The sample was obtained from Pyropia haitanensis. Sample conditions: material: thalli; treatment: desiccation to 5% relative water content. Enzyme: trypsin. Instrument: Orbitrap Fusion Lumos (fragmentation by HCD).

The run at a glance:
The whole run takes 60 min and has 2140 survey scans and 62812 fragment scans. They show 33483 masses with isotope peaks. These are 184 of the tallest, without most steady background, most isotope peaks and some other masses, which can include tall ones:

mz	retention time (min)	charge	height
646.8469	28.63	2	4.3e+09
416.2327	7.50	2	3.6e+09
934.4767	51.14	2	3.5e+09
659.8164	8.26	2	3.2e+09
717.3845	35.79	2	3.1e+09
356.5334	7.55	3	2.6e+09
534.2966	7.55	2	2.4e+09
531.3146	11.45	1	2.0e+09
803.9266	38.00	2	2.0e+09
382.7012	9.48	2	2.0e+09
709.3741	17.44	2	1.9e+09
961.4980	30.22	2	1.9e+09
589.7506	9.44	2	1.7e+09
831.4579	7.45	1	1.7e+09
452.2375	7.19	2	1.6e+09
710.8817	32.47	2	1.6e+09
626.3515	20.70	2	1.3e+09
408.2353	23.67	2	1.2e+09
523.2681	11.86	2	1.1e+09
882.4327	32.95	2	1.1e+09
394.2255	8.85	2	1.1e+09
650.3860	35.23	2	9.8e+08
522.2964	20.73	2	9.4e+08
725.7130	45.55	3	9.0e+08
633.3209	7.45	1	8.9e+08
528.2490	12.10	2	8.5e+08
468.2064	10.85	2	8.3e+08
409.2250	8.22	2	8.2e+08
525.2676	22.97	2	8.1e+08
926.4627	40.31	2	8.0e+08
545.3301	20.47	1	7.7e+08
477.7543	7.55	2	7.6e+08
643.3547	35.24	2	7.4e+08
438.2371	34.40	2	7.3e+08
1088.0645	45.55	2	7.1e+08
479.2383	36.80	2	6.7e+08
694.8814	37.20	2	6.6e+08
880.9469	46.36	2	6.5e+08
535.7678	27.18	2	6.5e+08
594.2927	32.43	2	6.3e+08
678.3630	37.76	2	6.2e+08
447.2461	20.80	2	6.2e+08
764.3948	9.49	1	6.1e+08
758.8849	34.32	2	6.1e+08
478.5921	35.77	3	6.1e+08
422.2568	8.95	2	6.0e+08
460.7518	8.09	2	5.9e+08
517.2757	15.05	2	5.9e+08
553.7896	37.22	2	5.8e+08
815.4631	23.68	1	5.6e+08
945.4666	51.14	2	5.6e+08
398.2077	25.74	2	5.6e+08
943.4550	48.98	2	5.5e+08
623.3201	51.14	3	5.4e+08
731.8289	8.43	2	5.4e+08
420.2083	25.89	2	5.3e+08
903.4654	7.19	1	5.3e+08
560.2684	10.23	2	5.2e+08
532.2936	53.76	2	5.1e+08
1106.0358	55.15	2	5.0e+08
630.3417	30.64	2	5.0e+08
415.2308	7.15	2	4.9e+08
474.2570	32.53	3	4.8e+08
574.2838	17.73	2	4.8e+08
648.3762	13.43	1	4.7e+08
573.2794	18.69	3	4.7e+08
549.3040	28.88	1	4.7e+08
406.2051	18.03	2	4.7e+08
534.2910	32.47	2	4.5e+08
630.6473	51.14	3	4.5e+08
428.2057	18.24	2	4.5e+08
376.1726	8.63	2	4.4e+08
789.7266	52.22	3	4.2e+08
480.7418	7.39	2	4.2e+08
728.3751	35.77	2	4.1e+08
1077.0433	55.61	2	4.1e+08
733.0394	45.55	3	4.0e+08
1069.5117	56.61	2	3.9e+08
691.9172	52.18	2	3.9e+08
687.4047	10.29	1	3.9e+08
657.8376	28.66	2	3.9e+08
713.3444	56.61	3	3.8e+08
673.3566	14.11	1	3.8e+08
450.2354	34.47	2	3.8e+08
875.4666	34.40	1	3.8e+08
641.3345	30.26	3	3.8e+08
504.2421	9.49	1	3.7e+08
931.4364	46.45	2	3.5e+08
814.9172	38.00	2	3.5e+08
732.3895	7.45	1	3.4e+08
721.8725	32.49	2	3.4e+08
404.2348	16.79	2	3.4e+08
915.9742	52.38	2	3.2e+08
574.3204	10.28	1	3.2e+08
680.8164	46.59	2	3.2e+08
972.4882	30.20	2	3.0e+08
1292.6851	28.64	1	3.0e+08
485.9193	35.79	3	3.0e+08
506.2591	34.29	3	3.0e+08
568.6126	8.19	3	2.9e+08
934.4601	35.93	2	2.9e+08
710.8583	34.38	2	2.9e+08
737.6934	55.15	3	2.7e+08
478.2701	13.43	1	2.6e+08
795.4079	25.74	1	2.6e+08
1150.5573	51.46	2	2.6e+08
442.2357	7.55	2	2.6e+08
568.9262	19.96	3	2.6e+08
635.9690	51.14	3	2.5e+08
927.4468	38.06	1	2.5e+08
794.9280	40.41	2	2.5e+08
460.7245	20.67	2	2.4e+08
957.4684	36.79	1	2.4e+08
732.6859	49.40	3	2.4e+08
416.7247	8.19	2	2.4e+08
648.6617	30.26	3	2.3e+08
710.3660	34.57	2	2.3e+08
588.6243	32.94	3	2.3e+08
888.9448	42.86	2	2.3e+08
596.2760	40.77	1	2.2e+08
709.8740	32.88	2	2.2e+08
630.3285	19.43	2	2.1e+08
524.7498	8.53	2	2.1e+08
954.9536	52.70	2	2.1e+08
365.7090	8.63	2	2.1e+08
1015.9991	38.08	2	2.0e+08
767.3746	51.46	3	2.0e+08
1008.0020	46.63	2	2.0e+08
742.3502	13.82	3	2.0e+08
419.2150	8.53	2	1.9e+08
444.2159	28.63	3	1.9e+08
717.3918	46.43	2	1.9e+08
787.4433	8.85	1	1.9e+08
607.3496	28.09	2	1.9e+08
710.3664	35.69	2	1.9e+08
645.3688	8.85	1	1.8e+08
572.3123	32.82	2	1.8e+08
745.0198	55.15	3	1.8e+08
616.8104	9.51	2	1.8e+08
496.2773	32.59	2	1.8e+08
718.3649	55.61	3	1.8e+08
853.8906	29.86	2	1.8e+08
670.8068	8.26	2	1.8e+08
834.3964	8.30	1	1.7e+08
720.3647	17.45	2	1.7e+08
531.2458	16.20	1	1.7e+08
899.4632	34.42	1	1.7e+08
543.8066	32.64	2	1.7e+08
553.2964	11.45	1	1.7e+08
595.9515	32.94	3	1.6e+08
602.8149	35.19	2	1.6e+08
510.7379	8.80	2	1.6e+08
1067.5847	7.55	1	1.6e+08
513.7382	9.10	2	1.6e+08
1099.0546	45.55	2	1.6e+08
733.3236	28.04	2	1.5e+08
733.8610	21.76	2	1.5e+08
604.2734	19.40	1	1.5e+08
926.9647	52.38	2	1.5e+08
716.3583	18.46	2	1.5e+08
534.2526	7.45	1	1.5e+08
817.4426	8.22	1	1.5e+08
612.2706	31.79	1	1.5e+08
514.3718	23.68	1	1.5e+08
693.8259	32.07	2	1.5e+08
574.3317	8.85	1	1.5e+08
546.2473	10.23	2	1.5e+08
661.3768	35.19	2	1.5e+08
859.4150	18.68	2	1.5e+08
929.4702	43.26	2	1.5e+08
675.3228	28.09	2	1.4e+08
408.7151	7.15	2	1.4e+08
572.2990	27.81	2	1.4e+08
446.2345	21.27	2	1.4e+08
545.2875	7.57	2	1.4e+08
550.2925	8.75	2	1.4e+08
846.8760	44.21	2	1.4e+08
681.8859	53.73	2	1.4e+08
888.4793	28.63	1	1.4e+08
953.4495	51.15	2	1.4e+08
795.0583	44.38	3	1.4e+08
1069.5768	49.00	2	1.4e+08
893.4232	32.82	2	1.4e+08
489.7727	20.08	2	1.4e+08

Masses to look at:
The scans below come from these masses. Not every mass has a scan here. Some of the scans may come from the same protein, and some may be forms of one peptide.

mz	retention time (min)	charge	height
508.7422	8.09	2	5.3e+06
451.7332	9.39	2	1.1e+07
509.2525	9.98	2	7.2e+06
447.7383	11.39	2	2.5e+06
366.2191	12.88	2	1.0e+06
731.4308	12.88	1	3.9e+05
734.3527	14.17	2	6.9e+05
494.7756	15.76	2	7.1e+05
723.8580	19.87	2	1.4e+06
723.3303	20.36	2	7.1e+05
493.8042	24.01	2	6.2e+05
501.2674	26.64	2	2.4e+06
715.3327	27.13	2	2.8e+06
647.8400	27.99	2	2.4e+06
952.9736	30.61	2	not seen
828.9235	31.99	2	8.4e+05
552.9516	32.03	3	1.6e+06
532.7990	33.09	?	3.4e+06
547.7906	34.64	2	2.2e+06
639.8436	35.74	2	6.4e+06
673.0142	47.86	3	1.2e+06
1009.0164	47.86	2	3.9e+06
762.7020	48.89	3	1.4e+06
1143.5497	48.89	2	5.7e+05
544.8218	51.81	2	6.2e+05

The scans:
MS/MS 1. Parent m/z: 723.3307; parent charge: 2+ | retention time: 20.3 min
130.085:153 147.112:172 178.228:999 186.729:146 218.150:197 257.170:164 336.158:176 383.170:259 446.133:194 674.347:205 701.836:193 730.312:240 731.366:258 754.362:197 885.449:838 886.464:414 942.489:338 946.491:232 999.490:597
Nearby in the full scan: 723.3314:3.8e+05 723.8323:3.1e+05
Marked peaks: y9 885.449 | y11 999.490 | b6-64 383.170 | y7 731.366 | y6 674.347 | y2 218.150 | y1 147.112 | y1-17 130.085
Likeliest peptide: AGGGGM[Oxidation]GGPGGPMDLAK - 90%
From: Uncharacterized protein (I4F81_001363, A0ACC3BMM8, Pyropia yezoensis)

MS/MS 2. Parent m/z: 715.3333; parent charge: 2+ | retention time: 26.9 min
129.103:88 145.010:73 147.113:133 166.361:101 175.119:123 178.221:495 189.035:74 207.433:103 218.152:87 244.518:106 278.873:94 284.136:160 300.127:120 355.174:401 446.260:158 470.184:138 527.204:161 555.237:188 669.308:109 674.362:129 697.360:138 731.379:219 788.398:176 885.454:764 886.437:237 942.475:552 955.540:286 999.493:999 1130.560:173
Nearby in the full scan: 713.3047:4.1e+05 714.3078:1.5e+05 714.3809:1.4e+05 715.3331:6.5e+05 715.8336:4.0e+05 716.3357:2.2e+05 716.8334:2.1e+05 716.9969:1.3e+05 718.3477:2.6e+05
Against scan 1, this peptide measures about 15.99 Da lighter. The peaks in common include that scan's y1, y2, y6, y7, y9 and y11.
Marked peaks: y11 999.493 | y9 885.454 | y10 942.475 | y7 731.379 | y8 788.398 | b8-18 527.204 | y4 446.260 | b7-18 470.184 | y1 147.113 | y6 674.362 | b5 300.127 | y1-18 129.103 | y2 218.152
Likeliest peptide: AGGGGMGGPGGPMDLAK - 99%
From: Uncharacterized protein (I4F81_001363, A0ACC3BMM8, Pyropia yezoensis)

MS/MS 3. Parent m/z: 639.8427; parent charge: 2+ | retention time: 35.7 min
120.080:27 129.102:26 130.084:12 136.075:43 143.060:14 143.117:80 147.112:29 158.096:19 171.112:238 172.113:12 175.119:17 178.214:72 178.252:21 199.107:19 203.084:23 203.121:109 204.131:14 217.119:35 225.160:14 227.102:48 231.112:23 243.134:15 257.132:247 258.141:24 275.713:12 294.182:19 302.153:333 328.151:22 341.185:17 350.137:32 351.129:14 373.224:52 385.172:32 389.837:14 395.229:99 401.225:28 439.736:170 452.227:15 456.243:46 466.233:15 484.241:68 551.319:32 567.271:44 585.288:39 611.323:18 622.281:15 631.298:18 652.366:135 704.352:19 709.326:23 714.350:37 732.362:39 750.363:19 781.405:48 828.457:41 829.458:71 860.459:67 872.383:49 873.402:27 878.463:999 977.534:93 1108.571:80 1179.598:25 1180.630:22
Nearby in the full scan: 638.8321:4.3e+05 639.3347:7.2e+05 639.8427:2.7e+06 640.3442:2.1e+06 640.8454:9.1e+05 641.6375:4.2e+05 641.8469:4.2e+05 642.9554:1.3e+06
Marked peaks: y8 878.463 | b3 302.153 | b2 171.112 | y8^2 439.736 | y6 652.366 | y3 395.229 | y9 977.534 | a2 143.117 | y10 1108.571 | internal PETGV 484.241 | y8-18 860.459 | a4 373.224 | y7 781.405 | internal PE 227.102 | internal PETGVT 585.288 | y5 551.319 | internal PETG 385.172 | y1 147.112 | b4 401.225 | F immonium 120.080 | y1-18 129.102 | y11 1179.598 | internal AM 203.084 | internal PET 328.151 | y2 294.182 | internal PE-28 199.107 | b2 13C 172.113
Likeliest peptide: VAMVPETGVTFK - 99%
From: Uncharacterized protein (I4F81_001363, A0ACC3BMM8, Pyropia yezoensis)

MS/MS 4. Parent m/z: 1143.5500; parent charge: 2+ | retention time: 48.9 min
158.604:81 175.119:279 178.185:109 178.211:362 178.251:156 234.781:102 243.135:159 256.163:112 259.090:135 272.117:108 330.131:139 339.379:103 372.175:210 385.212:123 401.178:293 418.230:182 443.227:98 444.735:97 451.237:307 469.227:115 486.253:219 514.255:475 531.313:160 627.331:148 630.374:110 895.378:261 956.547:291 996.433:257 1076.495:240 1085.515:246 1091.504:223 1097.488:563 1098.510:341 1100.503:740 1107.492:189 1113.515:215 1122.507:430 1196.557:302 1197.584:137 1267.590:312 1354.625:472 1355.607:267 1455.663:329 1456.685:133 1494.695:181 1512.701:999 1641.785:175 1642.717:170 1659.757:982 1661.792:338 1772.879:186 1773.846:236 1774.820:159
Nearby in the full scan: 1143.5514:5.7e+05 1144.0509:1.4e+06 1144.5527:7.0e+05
Marked peaks: y15 1512.701 | y16 1659.757 | y10 1097.488 | b5 514.255 | y13 1354.625 | y14 1455.663 | y12 1267.590 | y3 451.237 | y11 1196.557 | y1 175.119 | y8 895.378 | y9 996.433 | a5 486.253 | internal EEL 372.175 | y17 1772.879 | y15-18 1494.695 | y16-17 1642.717 | internal EL 243.135 | b6 627.331 | internal AEE 330.131 | internal EE 259.090
Likeliest peptide: AAEELIFGTSAVTTGASNDFER - 99%
From: Uncharacterized protein (I4F81_001363, A0ACC3BMM8, Pyropia yezoensis)

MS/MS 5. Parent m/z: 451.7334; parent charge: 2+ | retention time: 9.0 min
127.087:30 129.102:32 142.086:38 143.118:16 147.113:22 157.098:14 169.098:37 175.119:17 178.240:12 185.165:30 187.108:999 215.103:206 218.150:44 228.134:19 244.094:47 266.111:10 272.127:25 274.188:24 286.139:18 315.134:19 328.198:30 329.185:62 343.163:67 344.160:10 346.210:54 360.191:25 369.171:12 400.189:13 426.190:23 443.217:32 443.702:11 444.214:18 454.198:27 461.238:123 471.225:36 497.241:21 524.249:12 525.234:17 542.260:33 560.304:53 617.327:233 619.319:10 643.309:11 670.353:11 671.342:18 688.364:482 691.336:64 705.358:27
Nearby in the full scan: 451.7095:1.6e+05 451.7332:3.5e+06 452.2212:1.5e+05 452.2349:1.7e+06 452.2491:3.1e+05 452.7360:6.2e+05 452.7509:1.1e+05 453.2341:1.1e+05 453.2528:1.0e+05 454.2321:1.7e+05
Marked peaks: a2 187.108 | y7 688.364 | y6 617.327 | b2 215.103 | y4 461.238 | b4 343.163 | y3-17 329.185 | y3 346.210 | y5 560.304 | internal DQ 244.094 | y2 218.150 | precursor-17^2 443.217 | y1-18 129.102 | y3-18 328.198 | internal GVD 272.127 | y1 147.113 | internal VAG 228.134 | y4-17 444.214 | y7-17 671.342 | b3 286.139 | internal GV 157.098 | y7-18 670.353
Likeliest peptide: DVAGVDQAK - 99%
From: Uncharacterized protein (I4F81_001363, A0ACC3BMM8, Pyropia yezoensis)

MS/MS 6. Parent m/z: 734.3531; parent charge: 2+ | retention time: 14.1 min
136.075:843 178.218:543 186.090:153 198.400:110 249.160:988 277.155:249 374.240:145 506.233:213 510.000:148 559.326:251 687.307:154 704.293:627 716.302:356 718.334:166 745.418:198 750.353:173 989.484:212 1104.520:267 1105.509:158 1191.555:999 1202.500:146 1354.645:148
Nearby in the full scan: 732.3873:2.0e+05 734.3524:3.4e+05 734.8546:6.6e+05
Marked peaks: none made
Likeliest peptide: not identified

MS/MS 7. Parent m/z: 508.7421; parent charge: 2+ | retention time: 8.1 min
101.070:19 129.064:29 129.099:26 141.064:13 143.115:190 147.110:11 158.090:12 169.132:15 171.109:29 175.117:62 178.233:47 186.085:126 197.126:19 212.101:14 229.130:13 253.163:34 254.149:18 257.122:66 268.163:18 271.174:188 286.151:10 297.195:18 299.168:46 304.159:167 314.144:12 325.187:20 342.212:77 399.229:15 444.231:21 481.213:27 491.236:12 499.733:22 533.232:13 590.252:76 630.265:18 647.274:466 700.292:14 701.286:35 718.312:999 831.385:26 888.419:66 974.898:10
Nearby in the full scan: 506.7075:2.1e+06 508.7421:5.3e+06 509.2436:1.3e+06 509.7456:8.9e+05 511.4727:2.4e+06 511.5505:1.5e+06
Marked peaks: y7 718.312 | y6 647.274 | internal GI-28 143.115 | a4 271.174 | y2 304.159 | b3 186.085 | y5 590.252 | y9 888.419 | y1 175.117 | b4 299.168 | y7-17 701.286 | b2 129.064 | internal GI 171.109 | y8 831.385 | precursor-18^2 499.733 | a2 101.070 | y7-18 700.292 | y4 533.232 | a3 158.090 | y2-18 286.151
Likeliest peptide: GAGIAGGNDER - 99%
From: Uncharacterized protein (I4F81_001363, A0ACC3BMM8, Pyropia yezoensis)

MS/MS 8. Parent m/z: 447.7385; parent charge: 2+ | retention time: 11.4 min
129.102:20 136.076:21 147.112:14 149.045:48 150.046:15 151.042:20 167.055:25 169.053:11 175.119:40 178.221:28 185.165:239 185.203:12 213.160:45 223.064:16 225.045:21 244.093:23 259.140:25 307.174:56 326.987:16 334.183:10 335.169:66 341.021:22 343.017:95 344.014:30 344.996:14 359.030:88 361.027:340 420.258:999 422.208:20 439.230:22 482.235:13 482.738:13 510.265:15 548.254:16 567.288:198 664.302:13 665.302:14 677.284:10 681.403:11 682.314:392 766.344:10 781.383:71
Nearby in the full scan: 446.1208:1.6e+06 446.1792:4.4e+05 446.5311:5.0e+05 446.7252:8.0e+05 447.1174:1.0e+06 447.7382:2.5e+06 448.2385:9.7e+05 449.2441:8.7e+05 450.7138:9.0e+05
Marked peaks: y6 682.314 | a2 185.165 | y5 567.288 | y7 781.383 | b2 213.160 | y1 175.119 | y2-17 259.140 | internal DGA 244.093 | y3 439.230 | Y immonium 136.076 | y3-17 422.208 | y4 510.265 | y6-18 664.302
Likeliest peptide: LVDGAYTR - 99%
From: Uncharacterized protein (I4F81_001363, A0ACC3BMM8, Pyropia yezoensis)

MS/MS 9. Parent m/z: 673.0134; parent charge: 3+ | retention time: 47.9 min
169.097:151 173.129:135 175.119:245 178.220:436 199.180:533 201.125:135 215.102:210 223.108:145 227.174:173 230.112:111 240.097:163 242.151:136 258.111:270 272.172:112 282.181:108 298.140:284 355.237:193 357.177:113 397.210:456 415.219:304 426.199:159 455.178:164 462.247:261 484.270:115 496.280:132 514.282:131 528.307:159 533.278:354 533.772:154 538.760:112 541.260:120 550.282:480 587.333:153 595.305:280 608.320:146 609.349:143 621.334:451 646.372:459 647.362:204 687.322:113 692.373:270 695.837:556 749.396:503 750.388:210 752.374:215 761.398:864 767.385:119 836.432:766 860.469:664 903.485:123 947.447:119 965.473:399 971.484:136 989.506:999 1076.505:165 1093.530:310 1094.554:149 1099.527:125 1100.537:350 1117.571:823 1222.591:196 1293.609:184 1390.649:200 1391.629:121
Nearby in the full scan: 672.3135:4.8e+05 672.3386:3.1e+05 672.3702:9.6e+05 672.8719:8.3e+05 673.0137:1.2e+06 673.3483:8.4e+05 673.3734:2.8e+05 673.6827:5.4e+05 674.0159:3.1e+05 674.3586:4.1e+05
Marked peaks: y8 836.432 | y13^2 695.837 | y7 749.396 | b4-18 397.210 | y5 621.334 | y9 965.473 | y10 1093.530 | b4 415.219 | internal PAE 298.140 | y6 692.373 | internal AGE 258.111 | y1 175.119 | y14^2 752.374 | b2 215.102 | y13 1390.649 | y11 1222.591 | y12 1293.609 | y10-17 1076.505 | internal AGE-18 240.097 | internal PAEQ 426.199 | b5-18 496.280 | b5 514.282 | y9-18 947.447 | y13-17^2 687.322 | y10-17^2 538.760 | internal LPA 282.181
Likeliest peptide: VDVTVLPAEQESGAGEFLR - 99%
From: Uncharacterized protein (I4F81_001363, A0ACC3BMM8, Pyropia yezoensis)

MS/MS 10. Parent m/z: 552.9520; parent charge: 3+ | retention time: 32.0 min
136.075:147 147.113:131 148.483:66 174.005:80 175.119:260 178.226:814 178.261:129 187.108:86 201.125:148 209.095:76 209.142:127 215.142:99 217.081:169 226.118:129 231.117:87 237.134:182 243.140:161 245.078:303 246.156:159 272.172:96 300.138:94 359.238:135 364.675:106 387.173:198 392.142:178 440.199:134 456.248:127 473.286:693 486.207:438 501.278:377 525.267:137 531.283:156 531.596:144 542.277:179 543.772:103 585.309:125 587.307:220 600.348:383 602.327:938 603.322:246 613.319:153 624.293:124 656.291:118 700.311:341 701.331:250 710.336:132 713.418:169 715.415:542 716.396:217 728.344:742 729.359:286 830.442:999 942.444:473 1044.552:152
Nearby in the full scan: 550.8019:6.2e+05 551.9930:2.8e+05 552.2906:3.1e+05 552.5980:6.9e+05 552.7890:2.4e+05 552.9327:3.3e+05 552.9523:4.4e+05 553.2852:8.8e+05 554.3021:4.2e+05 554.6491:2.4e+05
Marked peaks: none made
Likeliest peptide: no confident match

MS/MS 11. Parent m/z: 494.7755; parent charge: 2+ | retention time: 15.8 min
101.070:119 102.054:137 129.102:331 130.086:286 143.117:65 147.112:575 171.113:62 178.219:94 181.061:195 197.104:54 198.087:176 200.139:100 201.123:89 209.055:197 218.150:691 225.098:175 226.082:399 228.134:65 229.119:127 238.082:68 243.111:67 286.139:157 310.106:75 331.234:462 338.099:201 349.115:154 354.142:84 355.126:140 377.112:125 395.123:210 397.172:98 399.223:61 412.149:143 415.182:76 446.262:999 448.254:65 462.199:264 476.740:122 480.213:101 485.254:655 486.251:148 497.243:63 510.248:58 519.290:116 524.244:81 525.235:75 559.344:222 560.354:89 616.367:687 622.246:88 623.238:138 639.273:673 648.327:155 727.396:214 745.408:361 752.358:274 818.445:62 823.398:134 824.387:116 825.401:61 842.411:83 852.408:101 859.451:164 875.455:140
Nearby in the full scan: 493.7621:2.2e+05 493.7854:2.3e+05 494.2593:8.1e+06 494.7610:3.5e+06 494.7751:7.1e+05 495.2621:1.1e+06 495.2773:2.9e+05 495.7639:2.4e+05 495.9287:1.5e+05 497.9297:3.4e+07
Marked peaks: y2 218.150 | y1 147.112 | y1-18 129.102 | y1-17 130.086 | y6 648.327 | y8 875.455 | E immonium 102.054 | y2-18 200.139 | y2-17 201.123 | b8-17 825.401
Likeliest peptide: LRAETAEAK - 40%; LGGLEATATR - 30%; anything else - 30%
Probable second peptide in the scan: QNEGIDLAK (2+), giving b2 243.111 | y3 331.234 | y4 446.262 | y5 559.344 | y6 616.367 | y7 745.408 | y8 859.451

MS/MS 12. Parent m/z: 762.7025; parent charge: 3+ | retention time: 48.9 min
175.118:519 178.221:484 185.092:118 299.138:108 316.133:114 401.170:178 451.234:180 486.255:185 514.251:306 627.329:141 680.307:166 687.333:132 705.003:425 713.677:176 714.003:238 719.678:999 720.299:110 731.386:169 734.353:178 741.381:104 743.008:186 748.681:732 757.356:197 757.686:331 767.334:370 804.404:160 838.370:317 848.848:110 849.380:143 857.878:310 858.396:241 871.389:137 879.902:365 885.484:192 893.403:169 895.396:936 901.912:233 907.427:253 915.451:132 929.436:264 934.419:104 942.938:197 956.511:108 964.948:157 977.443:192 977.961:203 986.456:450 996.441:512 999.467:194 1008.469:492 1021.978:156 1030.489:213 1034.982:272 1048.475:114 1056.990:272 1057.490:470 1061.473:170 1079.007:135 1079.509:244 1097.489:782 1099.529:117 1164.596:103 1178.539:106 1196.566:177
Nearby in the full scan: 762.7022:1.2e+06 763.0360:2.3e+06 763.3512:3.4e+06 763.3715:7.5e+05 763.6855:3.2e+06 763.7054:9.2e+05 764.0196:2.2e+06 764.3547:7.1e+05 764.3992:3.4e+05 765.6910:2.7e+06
The same neutral mass as scan 4, at another charge and at about the same time. Shared peaks include scan 4's b5, b6, y1, y3, y8, y9, y10 and y11.
Marked peaks: y8 895.396 | y10 1097.489 | y1 175.118 | y9 996.441 | y6 767.334 | y7 838.370 | b5 514.251 | y19-17^2 999.467 | a5 486.255 | y3 451.234 | b4 401.170 | y11 1196.566 | y5 680.307 | b6 627.329 | y21-17^2 1099.529 | y11-18 1178.539
Likeliest peptide: AAEELIFGTSAVTTGASNDFER - 99%
From: Uncharacterized protein (I4F81_001363, A0ACC3BMM8, Pyropia yezoensis)

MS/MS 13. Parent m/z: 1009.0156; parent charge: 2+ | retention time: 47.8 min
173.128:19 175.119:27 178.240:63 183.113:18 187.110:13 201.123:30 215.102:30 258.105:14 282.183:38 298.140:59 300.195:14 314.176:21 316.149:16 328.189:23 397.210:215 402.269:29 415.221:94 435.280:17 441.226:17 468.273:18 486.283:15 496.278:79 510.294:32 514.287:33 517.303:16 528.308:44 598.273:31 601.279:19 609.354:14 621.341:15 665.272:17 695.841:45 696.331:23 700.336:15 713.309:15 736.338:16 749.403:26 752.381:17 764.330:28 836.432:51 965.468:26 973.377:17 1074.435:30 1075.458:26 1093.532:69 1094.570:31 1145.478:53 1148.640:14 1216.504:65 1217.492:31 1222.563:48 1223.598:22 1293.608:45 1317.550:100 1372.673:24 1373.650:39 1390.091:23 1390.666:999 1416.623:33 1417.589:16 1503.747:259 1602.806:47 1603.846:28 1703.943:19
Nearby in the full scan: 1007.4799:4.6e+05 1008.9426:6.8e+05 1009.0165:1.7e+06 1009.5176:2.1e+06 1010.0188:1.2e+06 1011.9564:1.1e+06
Same neutral mass as scan 9, at another charge and at about the same time. Recurring here: that scan's y7, y8, y9, y10, y12, y13, y13^2 and y14^2.
Marked peaks: y13 1390.666 | y14 1503.747 | b4-18 397.210 | b4 415.221 | b5-18 496.278 | y10 1093.532 | internal PAE 298.140 | y8 836.432 | y11 1222.563 | y15 1602.806 | y12 1293.608 | y13^2 695.841 | y13-17 1373.650 | internal LPA 282.183 | b5 514.287 | internal VT 201.123 | b2 215.102 | y1 175.119 | y7 749.403 | y9 965.468 | y13-18 1372.673 | b3 314.176 | internal VT-28 173.128 | internal VT-18 183.113 | y14^2 752.381 | y3 435.280 | y5 621.341 | b6-18 609.354 | internal VTV 300.195 | a2 187.110
Likeliest peptide: VDVTVLPAEQESGAGEFLR - 99%
From: Uncharacterized protein (I4F81_001363, A0ACC3BMM8, Pyropia yezoensis)

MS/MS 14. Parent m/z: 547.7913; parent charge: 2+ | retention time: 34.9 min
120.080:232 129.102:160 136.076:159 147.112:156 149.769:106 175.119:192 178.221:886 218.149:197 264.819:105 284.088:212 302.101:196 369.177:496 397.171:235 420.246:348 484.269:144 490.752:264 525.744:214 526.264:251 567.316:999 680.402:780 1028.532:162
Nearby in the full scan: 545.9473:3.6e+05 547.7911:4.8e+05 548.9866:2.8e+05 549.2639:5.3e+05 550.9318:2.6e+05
Marked peaks: y5 567.316 | y6 680.402 | y4 420.246 | b4-18 397.171 | F immonium 120.080 | b3-18 284.088 | y2 218.149 | b3 302.101 | y1-18 129.102 | y1 147.112
Likeliest peptide: EGDLLFTTAK - 99%
From: Uncharacterized protein (I4F81_002370, A0ACC3BQV4, Pyropia yezoensis)

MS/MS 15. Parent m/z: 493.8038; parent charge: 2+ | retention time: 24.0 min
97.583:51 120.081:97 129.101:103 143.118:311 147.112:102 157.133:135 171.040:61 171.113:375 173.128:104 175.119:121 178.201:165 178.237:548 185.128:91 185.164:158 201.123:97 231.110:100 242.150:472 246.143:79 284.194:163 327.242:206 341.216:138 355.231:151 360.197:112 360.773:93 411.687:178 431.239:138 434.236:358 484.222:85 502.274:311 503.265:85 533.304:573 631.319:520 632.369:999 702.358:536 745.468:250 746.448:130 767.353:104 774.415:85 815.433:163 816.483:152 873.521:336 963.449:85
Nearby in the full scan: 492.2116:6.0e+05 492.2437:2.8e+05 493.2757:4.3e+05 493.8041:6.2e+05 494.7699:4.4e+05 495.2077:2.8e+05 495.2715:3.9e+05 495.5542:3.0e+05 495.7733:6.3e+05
Marked peaks: y6 632.369 | y5 533.304 | b3 242.150 | b2 171.113 | y4 434.236 | y9 873.521 | a2 143.118 | y7 745.468 | internal AIV 284.194 | y8 816.483 | b4 355.231 | internal GAIV 341.216 | internal AI-28 157.133 | y1 175.119 | internal AI 185.128
Likeliest peptide: LGAIVVGTTR - 99%
From: Uncharacterized protein (I4F81_002100, A0ACC3BP46, Pyropia yezoensis)

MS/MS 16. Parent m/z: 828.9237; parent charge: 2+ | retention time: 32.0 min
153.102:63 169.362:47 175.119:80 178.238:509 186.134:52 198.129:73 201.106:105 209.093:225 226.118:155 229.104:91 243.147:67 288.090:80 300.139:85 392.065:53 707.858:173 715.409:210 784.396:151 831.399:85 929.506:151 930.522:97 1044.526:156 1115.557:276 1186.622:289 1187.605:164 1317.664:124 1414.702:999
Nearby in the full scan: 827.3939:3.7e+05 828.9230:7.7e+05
Marked peaks: y13 1414.702 | y11 1186.622 | y10 1115.557 | y6 715.409 | y13^2 707.858 | y9 1044.526 | b2-17 226.118 | y8 929.506 | y12 1317.664 | internal PMA 300.139 | y1 175.119 | b2 243.147
Likeliest peptide: NKPMAADVDIE[Methyl]NVAR - 80%; anything else - 20%
From: Uncharacterized protein (I4F81_001363, A0ACC3BMM8, Pyropia yezoensis), if the peptide is right

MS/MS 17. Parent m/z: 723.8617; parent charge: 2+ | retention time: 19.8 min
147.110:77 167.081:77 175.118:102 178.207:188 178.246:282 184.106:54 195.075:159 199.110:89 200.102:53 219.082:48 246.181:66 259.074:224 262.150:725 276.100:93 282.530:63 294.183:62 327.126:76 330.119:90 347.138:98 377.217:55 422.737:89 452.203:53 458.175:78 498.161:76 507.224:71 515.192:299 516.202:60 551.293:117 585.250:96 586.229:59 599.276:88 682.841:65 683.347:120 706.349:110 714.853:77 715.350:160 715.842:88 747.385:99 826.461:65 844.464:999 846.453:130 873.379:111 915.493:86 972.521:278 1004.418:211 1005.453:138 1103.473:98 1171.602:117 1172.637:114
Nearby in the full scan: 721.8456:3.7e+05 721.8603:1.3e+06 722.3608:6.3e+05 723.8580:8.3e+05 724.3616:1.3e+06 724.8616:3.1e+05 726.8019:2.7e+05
Marked peaks: y8 844.464 | b5-17 515.192 | y10 972.521 | b2-17 259.074 | precursor-17^2 715.350 | y5 551.293 | y12 1171.602 | b3 347.138 | b6-18 585.250 | b2 276.100 | y8^2 422.737 | y9 915.493 | b4-17 458.175 | y1 147.110 | precursor-18^2 714.853 | y2 246.181 | y8-18 826.461 | internal PPV 294.183 | b6-17 586.229 | y3 377.217 | internal AQ 200.102 | internal M[Oxidation]A 219.082
Likeliest peptide: QM[Oxidation]AQGAPPVSSMVK - 99%
From: Uncharacterized protein (I4F81_001363, A0ACC3BMM8, Pyropia yezoensis)

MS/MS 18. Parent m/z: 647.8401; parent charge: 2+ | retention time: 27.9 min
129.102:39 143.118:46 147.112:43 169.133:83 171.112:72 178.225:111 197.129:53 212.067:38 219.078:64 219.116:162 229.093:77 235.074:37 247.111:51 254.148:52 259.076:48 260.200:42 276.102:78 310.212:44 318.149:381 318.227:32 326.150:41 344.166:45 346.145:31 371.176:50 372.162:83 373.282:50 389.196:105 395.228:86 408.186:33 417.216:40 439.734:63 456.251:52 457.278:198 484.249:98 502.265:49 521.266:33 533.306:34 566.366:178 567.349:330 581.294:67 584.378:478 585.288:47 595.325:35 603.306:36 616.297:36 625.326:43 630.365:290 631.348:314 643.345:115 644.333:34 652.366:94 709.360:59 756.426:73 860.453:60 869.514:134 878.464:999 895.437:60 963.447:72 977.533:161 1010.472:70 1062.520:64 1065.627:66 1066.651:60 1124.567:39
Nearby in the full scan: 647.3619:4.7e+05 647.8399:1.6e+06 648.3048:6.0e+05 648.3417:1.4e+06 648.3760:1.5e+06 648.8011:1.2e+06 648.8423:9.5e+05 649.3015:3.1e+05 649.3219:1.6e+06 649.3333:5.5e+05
Compared with scan 3, the neutral mass is about 15.99 Da heavier. Recurring here: scan 3's b2, y1, y3, y6, y8, y8^2 and y9. Moved by the same mass: scan 3's b3 to 318.149, b4 to 417.216, y10 to 1124.567.
Marked peaks: y8 878.464 | b3 318.149 | y9 977.533 | y6 652.366 | y3 395.228 | b2 171.112 | y8^2 439.734 | y8-18 860.453 | b3-64 254.148 | internal PETGVT 585.288 | a2 143.118 | internal M[Oxidation]VP 344.166 | y1 147.112 | b4 417.216 | y10 1124.567 | y1-18 129.102 | y5-18 533.306
Likeliest peptide: VAM[Oxidation]VPETGVTFK - 99%
From: Uncharacterized protein (I4F81_001363, A0ACC3BMM8, Pyropia yezoensis)
Probable second peptide in the scan: NNPVLIGEPGVGK (2+), giving b2 229.093 | y5 457.278 | y7 643.345 | y8 756.426 | y9 869.514 | y11 1065.627

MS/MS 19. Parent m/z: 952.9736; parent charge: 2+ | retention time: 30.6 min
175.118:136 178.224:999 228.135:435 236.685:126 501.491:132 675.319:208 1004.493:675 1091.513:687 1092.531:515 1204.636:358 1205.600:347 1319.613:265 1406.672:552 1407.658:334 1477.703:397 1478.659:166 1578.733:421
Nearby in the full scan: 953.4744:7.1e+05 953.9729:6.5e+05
Marked peaks: y10 1091.513 | y9 1004.493 | y13 1406.672 | b3 228.135 | y15 1578.733 | y14 1477.703 | y12 1319.613 | y1 175.118
Likeliest peptide: GAVVTASDISPTM[Oxidation]AAE[Methyl]AQR - 35%; anything else - 65%
From: Uncharacterized protein (I4F81_008802, A0ACC3C7X2, Pyropia yezoensis), if the peptide is right

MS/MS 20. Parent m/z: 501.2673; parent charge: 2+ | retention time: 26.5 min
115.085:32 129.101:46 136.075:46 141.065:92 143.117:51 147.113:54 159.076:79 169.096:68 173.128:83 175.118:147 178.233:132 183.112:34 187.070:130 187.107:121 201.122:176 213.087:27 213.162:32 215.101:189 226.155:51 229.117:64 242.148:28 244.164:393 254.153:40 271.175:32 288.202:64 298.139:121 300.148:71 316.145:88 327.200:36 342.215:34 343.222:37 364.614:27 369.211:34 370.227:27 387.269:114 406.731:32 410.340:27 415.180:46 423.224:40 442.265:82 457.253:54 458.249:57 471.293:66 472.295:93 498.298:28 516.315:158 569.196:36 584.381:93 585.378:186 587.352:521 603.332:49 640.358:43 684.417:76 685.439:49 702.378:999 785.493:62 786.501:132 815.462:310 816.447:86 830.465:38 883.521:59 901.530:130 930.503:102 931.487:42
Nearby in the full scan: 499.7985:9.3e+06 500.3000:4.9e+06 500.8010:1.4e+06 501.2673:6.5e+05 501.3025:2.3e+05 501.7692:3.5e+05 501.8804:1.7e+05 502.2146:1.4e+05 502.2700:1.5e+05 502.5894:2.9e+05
Marked peaks: y6 702.378 | y5 587.352 | y7 815.462 | internal DI-28 201.122 | y4 516.315 | y1 175.118 | b2 187.070 | y3 387.269 | y8 930.503 | a2 159.076 | internal DI 229.117 | y2 288.202 | b4 415.180 | y2-17 271.175 | y4-18 498.298
Likeliest peptide: ADIDAEVLR - 99%
From: Uncharacterized protein (I4F81_001363, A0ACC3BMM8, Pyropia yezoensis)

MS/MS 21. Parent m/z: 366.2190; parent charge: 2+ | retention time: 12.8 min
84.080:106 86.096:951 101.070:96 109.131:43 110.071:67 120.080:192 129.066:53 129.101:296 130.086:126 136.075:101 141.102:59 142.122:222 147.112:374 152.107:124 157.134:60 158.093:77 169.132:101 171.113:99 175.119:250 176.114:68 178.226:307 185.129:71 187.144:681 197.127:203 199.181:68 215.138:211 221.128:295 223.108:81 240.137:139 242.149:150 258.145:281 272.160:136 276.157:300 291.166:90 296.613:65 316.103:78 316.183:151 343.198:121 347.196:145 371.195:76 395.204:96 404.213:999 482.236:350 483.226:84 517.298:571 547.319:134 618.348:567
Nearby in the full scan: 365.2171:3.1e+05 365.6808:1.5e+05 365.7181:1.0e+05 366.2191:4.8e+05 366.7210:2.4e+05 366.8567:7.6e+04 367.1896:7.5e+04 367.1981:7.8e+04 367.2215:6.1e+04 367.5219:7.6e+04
Marked peaks: y4 404.213 | L/I immonium 86.096 | a2 187.144 | y5 517.298 | y6 618.348 | y1 147.112 | y2 276.157 | y1-18 129.101 | y2-18 258.145 | b2 215.138 | b2-18 197.127 | internal IGA 242.149 | y3 347.196 | internal TIG 272.160 | y1-17 130.086 | internal TIGA 343.198 | K-17 immonium 84.080 | internal IG 171.113 | internal GA-28 101.070 | internal IGAE 371.195 | internal GA 129.066
Likeliest peptide: LTIGAEK - 99%
From: Uncharacterized protein (I4F81_001363, A0ACC3BMM8, Pyropia yezoensis)

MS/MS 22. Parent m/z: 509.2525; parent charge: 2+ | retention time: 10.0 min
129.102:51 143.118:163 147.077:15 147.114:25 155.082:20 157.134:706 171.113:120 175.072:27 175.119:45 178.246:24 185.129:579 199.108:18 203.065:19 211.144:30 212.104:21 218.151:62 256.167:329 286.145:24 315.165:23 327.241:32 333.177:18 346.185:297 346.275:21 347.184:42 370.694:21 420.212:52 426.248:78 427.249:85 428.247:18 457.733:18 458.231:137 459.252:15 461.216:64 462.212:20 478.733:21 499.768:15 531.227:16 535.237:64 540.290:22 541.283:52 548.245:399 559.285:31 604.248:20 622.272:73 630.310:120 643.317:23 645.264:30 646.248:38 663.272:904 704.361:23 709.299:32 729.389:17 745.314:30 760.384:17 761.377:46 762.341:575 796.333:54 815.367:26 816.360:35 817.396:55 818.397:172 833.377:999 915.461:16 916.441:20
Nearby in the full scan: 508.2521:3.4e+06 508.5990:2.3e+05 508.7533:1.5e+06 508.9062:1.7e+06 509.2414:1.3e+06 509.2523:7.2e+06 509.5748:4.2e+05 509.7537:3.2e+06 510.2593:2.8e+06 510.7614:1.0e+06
Marked peaks: y8 833.377 | y6 663.272 | a2 157.134 | b2 185.129 | y7 762.341 | y5 548.245 | b3 256.167 | y3 346.185 | internal AV-28 143.118 | internal AV 171.113 | y4 461.216 | y1 175.119 | y6-17 646.248 | y6-18 645.264 | y7-17 745.314 | internal DS-28 175.072 | y8-18 815.367 | internal DS 203.065
Likeliest peptide: ALAVDSDGNR - 99%
From: Uncharacterized protein (I4F81_001363, A0ACC3BMM8, Pyropia yezoensis)

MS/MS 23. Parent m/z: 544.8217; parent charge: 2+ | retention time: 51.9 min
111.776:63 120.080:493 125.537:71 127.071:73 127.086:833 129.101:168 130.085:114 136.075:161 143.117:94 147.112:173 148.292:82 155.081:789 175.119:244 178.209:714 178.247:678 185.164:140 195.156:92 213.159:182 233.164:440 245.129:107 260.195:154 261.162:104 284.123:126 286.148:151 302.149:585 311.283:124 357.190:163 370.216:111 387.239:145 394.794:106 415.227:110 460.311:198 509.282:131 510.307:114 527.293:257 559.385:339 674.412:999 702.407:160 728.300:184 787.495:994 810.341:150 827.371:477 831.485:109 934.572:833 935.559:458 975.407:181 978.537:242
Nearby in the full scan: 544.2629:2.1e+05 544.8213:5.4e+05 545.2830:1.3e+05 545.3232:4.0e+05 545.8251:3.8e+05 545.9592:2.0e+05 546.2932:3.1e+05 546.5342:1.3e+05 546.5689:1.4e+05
Marked peaks: y6 674.412 | y7 787.495 | a2 127.086 | y8 934.572 | b2 155.081 | b3 302.149 | F immonium 120.080 | y5 559.385 | y4 460.311 | y1 147.112 | y1-18 129.101 | y2 260.195 | a4 387.239 | y1-17 130.085 | b4 415.227 | internal PF 245.129
Likeliest peptide: GPFIDVSLLK - 99%
From: Small ribosomal subunit protein uS19c (rps19, M9PQZ6, Pyropia haitanensis)

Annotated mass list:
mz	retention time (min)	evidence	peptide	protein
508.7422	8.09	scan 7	GAGIAGGNDER	Uncharacterized protein (A0ACC3BMM8)
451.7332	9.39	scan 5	DVAGVDQAK	Uncharacterized protein (A0ACC3BMM8)
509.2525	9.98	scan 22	ALAVDSDGNR	Uncharacterized protein (A0ACC3BMM8)
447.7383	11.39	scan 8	LVDGAYTR	Uncharacterized protein (A0ACC3BMM8)
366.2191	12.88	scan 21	LTIGAEK	Uncharacterized protein (A0ACC3BMM8)
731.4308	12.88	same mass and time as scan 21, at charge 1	LTIGAEK	Uncharacterized protein (A0ACC3BMM8)
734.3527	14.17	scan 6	unknown	-
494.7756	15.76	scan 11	LRAETAEAK (only a guess)	-
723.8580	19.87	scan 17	QM[Oxidation]AQGAPPVSSMVK	Uncharacterized protein (A0ACC3BMM8)
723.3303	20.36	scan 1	AGGGGM[Oxidation]GGPGGPMDLAK	Uncharacterized protein (A0ACC3BMM8)
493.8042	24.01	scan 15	LGAIVVGTTR	Uncharacterized protein (A0ACC3BP46)
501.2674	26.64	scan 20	ADIDAEVLR	Uncharacterized protein (A0ACC3BMM8)
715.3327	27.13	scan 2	AGGGGMGGPGGPMDLAK	Uncharacterized protein (A0ACC3BMM8)
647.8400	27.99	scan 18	VAM[Oxidation]VPETGVTFK	Uncharacterized protein (A0ACC3BMM8)
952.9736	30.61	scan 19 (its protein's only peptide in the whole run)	GAVVTASDISPTM[Oxidation]AAE[Methyl]AQR (only a guess)	Uncharacterized protein (A0ACC3C7X2), if the peptide is right (rests on one peptide)
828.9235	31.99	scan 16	NKPMAADVDIE[Methyl]NVAR (uncertain)	Uncharacterized protein (A0ACC3BMM8), if the peptide is right
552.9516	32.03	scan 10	unknown	-
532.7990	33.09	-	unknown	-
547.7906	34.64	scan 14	EGDLLFTTAK	Uncharacterized protein (A0ACC3BQV4)
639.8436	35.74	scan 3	VAMVPETGVTFK	Uncharacterized protein (A0ACC3BMM8)
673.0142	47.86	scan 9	VDVTVLPAEQESGAGEFLR	Uncharacterized protein (A0ACC3BMM8)
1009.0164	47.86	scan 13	VDVTVLPAEQESGAGEFLR	Uncharacterized protein (A0ACC3BMM8)
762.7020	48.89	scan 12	AAEELIFGTSAVTTGASNDFER	Uncharacterized protein (A0ACC3BMM8)
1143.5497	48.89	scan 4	AAEELIFGTSAVTTGASNDFER	Uncharacterized protein (A0ACC3BMM8)
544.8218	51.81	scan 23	GPFIDVSLLK	rps19

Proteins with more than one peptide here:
- Scans 1, 2, 3, 4, 5, 7, 8, 9, 12, 13, 17, 18, 20, 21 and 22: 11 peptides of Uncharacterized protein (I4F81_001363, A0ACC3BMM8, Pyropia yezoensis). These scans cover residues 211-220, 241-259, 278-294, 299-319, 419-429, 550-556, 635-656 and 692-722 of its 771 residues. Scan 16 may belong here too.